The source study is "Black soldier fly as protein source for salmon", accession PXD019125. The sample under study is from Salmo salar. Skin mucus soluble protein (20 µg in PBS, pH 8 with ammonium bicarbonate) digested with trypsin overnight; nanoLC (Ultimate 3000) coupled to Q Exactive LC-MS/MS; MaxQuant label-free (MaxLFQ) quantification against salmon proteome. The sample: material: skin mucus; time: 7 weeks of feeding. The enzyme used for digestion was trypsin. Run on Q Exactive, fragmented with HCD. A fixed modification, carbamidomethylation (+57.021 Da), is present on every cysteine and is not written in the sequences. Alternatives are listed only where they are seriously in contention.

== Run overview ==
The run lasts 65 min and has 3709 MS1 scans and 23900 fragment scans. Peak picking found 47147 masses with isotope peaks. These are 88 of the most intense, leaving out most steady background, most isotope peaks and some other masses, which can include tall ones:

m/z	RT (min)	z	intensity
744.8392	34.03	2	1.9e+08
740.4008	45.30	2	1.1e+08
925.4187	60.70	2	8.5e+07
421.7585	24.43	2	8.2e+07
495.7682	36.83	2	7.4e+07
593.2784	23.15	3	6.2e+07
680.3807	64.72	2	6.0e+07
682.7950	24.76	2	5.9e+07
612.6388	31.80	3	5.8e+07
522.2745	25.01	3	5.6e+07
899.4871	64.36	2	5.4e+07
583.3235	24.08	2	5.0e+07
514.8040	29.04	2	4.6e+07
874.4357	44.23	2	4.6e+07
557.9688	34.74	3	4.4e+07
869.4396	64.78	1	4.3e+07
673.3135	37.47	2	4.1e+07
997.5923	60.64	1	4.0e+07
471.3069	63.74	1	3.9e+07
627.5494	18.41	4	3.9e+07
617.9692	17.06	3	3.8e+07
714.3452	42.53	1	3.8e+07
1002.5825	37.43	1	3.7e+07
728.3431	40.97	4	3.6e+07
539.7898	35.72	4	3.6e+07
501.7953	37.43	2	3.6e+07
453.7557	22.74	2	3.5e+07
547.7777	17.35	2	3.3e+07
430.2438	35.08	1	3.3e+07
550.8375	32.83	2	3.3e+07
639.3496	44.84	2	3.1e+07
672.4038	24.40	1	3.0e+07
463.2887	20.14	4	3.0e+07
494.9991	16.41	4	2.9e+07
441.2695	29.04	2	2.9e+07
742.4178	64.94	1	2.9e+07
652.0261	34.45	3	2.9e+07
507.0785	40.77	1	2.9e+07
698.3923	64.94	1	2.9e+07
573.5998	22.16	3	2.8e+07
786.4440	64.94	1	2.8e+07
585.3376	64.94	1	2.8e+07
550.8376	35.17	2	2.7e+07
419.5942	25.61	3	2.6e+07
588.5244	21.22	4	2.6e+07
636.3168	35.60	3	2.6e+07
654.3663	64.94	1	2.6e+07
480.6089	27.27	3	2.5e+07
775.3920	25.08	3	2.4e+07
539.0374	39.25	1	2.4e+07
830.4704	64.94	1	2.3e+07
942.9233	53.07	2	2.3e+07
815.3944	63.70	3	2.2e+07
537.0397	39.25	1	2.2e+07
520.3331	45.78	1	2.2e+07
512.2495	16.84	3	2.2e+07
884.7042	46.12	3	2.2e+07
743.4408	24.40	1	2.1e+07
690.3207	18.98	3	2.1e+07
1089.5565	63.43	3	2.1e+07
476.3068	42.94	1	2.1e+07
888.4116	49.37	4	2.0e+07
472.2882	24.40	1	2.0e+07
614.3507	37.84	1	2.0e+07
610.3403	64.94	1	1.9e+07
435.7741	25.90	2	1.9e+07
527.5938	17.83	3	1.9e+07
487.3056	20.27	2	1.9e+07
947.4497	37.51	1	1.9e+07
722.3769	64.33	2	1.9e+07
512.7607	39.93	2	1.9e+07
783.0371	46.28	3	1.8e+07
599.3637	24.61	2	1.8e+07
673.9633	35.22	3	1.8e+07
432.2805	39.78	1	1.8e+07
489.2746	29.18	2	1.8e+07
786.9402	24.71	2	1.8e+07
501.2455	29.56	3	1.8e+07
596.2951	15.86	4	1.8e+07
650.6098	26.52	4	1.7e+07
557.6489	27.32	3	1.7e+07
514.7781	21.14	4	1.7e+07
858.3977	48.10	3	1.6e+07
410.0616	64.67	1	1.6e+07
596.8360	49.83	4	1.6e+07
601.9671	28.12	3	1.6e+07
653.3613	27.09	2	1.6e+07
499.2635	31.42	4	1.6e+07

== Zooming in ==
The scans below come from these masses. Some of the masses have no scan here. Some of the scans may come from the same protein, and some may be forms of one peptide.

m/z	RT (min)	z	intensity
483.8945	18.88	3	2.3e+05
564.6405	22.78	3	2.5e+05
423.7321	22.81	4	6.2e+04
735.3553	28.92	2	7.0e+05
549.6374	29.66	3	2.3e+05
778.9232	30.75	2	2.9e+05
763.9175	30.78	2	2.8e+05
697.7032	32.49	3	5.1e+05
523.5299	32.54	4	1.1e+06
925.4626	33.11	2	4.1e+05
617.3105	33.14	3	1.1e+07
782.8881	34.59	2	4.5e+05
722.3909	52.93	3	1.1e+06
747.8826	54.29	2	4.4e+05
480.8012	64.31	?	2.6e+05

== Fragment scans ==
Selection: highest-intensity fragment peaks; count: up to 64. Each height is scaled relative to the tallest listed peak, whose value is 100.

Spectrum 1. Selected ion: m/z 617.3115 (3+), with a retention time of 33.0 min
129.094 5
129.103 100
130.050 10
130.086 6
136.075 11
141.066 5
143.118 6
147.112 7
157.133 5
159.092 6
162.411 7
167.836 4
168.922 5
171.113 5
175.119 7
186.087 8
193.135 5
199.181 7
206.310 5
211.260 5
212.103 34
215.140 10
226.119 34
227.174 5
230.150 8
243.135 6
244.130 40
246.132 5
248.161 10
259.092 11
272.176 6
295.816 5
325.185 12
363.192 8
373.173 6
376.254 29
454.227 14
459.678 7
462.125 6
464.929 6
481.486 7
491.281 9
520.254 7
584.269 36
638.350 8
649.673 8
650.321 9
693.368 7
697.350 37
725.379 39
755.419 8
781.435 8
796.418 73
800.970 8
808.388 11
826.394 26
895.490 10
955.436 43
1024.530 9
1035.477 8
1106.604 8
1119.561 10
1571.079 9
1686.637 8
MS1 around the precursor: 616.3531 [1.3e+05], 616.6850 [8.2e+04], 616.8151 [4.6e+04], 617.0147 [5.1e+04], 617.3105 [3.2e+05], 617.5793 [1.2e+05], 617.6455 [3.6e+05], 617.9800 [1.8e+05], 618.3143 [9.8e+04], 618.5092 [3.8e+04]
Matched peaks:
mz,ion
147.11,y1 +K
248.16,y2 +T
376.25,y3 +K
491.28,y4 +D
638.35,y5 +F
725.38,y6 +S
363.19,y6 2+
796.42,y7 +A
895.49,y8 +V
1024.53,y9 +E
130.05,b1 +[+42.0106]-S
373.17,b3 +DK
584.27,b5 +PN
697.35,b6 +L
826.39,b7 +E
955.44,b8 +E
129.10,y1-H2O
130.09,y1-NH3
230.15,y2-H2O
808.39,b7-H2O
143.12,internal VA-CO
171.11,internal VA
212.10,internal PN
215.14,internal LE-CO
243.14,internal LE
244.13,internal DK
259.09,internal EE
325.19,internal PNL
454.23,internal PNLE
Ranking:
  [+42.0106]-SDKPNLEEVASFDKTK (0.99)

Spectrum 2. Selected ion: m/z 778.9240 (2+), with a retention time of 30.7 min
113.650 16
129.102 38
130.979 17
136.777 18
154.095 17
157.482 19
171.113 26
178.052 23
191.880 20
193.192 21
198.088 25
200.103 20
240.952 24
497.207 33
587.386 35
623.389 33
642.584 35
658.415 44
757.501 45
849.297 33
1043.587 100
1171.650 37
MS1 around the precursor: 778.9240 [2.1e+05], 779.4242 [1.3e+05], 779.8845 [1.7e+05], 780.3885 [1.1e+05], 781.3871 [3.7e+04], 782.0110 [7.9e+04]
Matched peaks:
mz,ion
587.39,y5
658.42,y6 +A
757.50,y7 +V
1043.59,y10 +GND
1171.65,y11 +Q
171.11,b2 +VA
200.10,internal AQ
Ranking:
  VAQSQGNDVAVLVTR (0.90)

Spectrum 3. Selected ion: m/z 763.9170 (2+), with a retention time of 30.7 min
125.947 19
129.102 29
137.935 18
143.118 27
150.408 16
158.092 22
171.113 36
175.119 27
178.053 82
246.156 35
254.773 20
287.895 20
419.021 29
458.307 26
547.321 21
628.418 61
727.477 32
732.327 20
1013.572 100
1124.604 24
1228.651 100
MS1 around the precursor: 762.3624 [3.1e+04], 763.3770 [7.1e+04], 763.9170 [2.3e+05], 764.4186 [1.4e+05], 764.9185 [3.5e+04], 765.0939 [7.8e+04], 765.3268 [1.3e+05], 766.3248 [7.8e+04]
Matched peaks:
mz,ion
175.12,y1 +R
246.16,y2 +A
458.31,y4 +LV
628.42,y6 +AV
727.48,y7 +V
1013.57,y10 +GND
171.11,b2 +VA
158.09,y1-NH3
1124.60,y11-NH3
143.12,a2
Ranking:
  VAQSQGNDVAVLVAR (0.99)

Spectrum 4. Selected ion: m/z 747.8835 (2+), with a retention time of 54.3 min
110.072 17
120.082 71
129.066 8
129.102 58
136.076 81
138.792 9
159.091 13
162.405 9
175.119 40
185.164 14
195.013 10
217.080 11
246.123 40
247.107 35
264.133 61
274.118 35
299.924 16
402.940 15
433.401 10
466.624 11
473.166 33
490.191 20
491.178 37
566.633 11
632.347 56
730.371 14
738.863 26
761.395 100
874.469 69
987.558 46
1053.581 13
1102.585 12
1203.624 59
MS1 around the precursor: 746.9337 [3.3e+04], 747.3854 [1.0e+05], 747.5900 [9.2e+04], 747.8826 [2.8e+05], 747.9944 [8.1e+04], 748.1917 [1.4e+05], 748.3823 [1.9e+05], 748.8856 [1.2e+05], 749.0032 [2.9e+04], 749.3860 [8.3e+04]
Matched peaks:
mz,ion
175.12,y1 +R
632.35,y5
761.40,y6 +E
874.47,y7 +L
987.56,y8 +L
1102.59,y9 +D
1203.62,y10 +T
274.12,b2-H2O
490.19,b4-H2O
491.18,b4-NH3
264.13,a2
738.86,precursor-H2O 2+
217.08,internal TD
136.08,Y immonium
159.09,W immonium
Ranking:
  QYTDLLEASLWR (0.99)

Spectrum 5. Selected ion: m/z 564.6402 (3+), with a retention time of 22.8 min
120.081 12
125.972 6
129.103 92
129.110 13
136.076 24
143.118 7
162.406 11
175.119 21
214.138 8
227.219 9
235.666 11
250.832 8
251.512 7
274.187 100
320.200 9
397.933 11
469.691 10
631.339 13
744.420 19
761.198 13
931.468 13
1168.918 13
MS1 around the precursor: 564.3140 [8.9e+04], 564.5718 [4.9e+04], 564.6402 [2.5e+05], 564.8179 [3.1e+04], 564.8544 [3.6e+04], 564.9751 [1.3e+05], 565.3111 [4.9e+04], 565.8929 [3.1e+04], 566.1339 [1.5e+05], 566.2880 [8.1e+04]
Matched peaks:
mz,ion
175.12,y1 +R
274.19,y2 +V
631.34,y5 +EID
744.42,y6 +I
931.47,b9-NH3
Ranking:
  KLSHPQAGEIEIDVR (0.90)

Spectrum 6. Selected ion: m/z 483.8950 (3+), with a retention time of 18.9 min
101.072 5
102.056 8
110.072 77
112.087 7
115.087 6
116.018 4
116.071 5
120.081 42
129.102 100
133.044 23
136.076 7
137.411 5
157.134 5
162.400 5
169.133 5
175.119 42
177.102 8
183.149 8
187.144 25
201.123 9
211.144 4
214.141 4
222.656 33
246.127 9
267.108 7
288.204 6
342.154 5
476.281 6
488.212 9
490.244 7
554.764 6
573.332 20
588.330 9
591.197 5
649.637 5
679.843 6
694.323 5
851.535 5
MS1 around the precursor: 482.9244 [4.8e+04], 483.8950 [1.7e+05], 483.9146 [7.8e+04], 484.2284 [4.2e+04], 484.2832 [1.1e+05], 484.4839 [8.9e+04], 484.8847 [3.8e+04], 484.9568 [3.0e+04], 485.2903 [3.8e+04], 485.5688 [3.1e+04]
Matched peaks:
mz,ion
175.12,y1 +R
222.66,y3 2+ +IR
490.24,y7 2+
554.76,y8 2+ +E
342.15,b3 +GFH
214.14,y3-NH3 2+
177.10,a2
267.11,internal HE
102.06,E immonium
110.07,H immonium
112.09,R-NH3 immonium
120.08,F immonium
133.04,C(cam) immonium
136.08,Y immonium
Ranking:
  GFHEYCPDIRR (0.60)

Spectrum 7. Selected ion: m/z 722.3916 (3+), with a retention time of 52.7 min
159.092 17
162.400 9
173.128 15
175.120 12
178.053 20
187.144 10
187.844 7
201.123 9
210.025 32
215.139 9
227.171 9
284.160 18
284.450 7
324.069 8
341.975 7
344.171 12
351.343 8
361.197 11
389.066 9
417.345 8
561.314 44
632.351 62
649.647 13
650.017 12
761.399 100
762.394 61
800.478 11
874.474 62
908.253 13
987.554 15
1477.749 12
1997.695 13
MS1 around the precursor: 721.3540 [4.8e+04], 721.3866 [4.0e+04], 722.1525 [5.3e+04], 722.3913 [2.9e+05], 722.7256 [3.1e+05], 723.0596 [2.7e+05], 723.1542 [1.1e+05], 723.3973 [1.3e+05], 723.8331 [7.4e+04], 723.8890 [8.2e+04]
Compared with scan 4, the neutral mass is about 670.40 Da heavier. The peaks in common include that scan's y1, y5, y6, y7 and y8.
Matched peaks:
mz,ion
175.12,y1 +R
361.20,y2 +W
561.31,y4 +SL
632.35,y5 +A
761.40,y6 +E
874.47,y7 +L
987.55,y8 +L
201.12,b2 +LS
344.17,y2-NH3
1477.75,y12-NH3
284.16,b3-H2O
173.13,a2
187.14,internal TI-CO
215.14,internal TI
159.09,W immonium
Ranking:
  LSTIQKQYTDLLEASLWR (0.90)

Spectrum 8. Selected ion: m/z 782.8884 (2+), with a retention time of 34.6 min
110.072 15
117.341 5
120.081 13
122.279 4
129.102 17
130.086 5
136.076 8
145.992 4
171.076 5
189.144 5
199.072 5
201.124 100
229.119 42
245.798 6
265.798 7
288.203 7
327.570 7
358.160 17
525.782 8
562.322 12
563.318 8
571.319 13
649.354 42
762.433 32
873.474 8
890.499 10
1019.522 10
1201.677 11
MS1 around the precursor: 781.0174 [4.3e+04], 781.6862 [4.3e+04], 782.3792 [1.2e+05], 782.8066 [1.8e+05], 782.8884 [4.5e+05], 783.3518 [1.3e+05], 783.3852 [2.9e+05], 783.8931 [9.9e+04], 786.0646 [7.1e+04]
Matched peaks:
mz,ion
562.32,y5
649.35,y6 +S
762.43,y7 +L
890.50,y8 +Q
1019.52,y9 +E
229.12,b2 +DL
358.16,b3 +E
129.10,y1-H2O
130.09,y1-NH3
873.47,y8-NH3
201.12,a2
Ranking:
  DLESTEQLSSSLQK (0.99)

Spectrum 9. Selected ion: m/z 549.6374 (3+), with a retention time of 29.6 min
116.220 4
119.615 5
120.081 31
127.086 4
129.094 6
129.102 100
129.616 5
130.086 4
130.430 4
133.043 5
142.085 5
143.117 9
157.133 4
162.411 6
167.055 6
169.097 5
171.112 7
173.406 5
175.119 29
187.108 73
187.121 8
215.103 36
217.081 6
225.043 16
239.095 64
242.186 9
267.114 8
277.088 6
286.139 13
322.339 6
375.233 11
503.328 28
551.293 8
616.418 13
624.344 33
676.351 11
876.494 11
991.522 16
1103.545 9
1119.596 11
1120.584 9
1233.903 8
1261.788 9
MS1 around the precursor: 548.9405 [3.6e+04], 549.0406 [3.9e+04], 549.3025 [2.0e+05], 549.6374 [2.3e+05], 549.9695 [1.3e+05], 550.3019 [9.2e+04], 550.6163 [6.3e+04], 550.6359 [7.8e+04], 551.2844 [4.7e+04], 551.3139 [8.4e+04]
Matched peaks:
mz,ion
175.12,y1 +R
375.23,y3 +LS
503.33,y4 +K
616.42,y5 +L
876.49,y7 +EM
991.52,y8 +D
1119.60,y9 +Q
624.34,y10 2+ +K
215.10,b2 +DV
286.14,b3 +A
551.29,y9-H2O 2+
187.11,a2
143.12,internal VA-CO
171.11,internal VA
242.19,internal LK
Ranking:
  DVALKQDEMLKLSR via the M+1 peak (0.99)

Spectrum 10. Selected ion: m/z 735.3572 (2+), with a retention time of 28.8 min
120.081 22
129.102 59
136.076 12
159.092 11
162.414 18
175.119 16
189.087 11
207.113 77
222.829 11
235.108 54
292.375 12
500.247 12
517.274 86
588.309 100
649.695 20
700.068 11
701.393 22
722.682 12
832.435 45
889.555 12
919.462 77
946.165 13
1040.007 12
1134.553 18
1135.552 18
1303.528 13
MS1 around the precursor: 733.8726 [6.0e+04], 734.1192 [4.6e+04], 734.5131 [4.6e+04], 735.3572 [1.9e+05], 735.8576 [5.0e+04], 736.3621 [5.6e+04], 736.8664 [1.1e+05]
Matched peaks:
mz,ion
175.12,y1 +R
517.27,y5
588.31,y6 +A
701.39,y7 +I
832.44,y8 +M
919.46,y9 +S
1134.55,y11 +SQ
235.11,b2 +SF
500.25,y5-NH3
207.11,a2
189.09,internal TS
120.08,F immonium
1135.55,y11 iso1
Ranking:
  SFTSQSMIAPGSTR (0.99)

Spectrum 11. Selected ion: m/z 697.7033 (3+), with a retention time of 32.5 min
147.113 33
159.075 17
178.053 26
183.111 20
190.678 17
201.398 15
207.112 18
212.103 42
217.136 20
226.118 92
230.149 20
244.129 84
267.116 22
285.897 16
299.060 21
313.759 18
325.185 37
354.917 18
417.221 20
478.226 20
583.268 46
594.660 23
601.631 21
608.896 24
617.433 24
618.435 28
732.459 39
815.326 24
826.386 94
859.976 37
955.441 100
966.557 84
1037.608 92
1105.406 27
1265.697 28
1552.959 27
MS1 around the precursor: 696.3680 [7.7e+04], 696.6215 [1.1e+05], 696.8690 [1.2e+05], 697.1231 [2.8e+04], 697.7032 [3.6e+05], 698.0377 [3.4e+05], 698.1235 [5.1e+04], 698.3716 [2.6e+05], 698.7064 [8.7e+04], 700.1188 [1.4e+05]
Against scan 1, this peptide measures about 241.18 Da heavier. The peaks in common include that scan's b7, b8 and y1. Moved by the same mass: scan 1's y3 to 617.43 (y5 here), y4 to 732.46 (y6 here), y6 to 966.56 (y8 here), y7 to 1037.61 (y9 here), y9 to 1265.70 (y11 here).
Matched peaks:
mz,ion
147.11,y1 +K
617.43,y5
732.46,y6 +D
966.56,y8 +SF
1037.61,y9 +A
1265.70,y11 +EV
859.98,y15 2+
826.39,b7
955.44,b8 +E
478.23,b8 2+
159.08,internal AS
212.10,internal PN
230.15,internal KT
244.13,internal DK
325.19,internal PNL
583.27,internal PNLEE
Ranking:
  [+42.0106]-SDKPNLEEVASFDKTKLK (0.90)

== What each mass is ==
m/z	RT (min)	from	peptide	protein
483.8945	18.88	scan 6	GFHEYCPDIRR (uncertain)	a variant or close relative of Envoplakin isoform X1 (A0ABM3EJB6), if the peptide is right
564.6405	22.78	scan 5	KLSHPQAGEIEIDVR	Envoplakin isoform X1 (A0ABM3EJB6)
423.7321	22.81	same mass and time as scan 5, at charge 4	KLSHPQAGEIEIDVR	Envoplakin isoform X1 (A0ABM3EJB6)
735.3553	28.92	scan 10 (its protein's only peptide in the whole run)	SFTSQSMIAPGSTR	Keratin, type II cytoskeletal 8 (A0A1S3L9R8) (or a close relative) (rests on one peptide)
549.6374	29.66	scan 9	DVALKQDEMLKLSR via the M+1 peak	a variant or close relative of Envoplakin isoform X1 (A0ABM3EJB6)
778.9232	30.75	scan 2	VAQSQGNDVAVLVTR	Envoplakin isoform X1 (A0ABM3EJB6)
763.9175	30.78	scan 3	VAQSQGNDVAVLVAR	a variant or close relative of Envoplakin isoform X1 (A0ABM3EJB6)
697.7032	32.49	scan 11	[+42.0106]-SDKPNLEEVASFDKTKLK	TYB11
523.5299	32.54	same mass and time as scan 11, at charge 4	[+42.0106]-SDKPNLEEVASFDKTKLK	TYB11
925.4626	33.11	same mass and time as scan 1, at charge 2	[+42.0106]-SDKPNLEEVASFDKTK	TYB11
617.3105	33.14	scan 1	[+42.0106]-SDKPNLEEVASFDKTK	TYB11
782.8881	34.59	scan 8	DLESTEQLSSSLQK	Envoplakin isoform X1 (A0ABM3EJB6)
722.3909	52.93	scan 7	LSTIQKQYTDLLEASLWR	Envoplakin isoform X1 (A0ABM3EJB6)
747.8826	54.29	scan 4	QYTDLLEASLWR	Envoplakin isoform X1 (A0ABM3EJB6)
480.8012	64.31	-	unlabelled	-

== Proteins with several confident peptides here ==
- Scans 1 and 11: 2 peptides of Thymosin beta (TYB11, B5XB79). These scans cover residues 2-19 of its 43 residues.
- Scans 2, 3, 4, 5, 7, 8 and 9: 7 peptides of Envoplakin isoform X1 (LOC106601393, A0ABM3EJB6) or of its close relatives. Scan 6 may belong here too.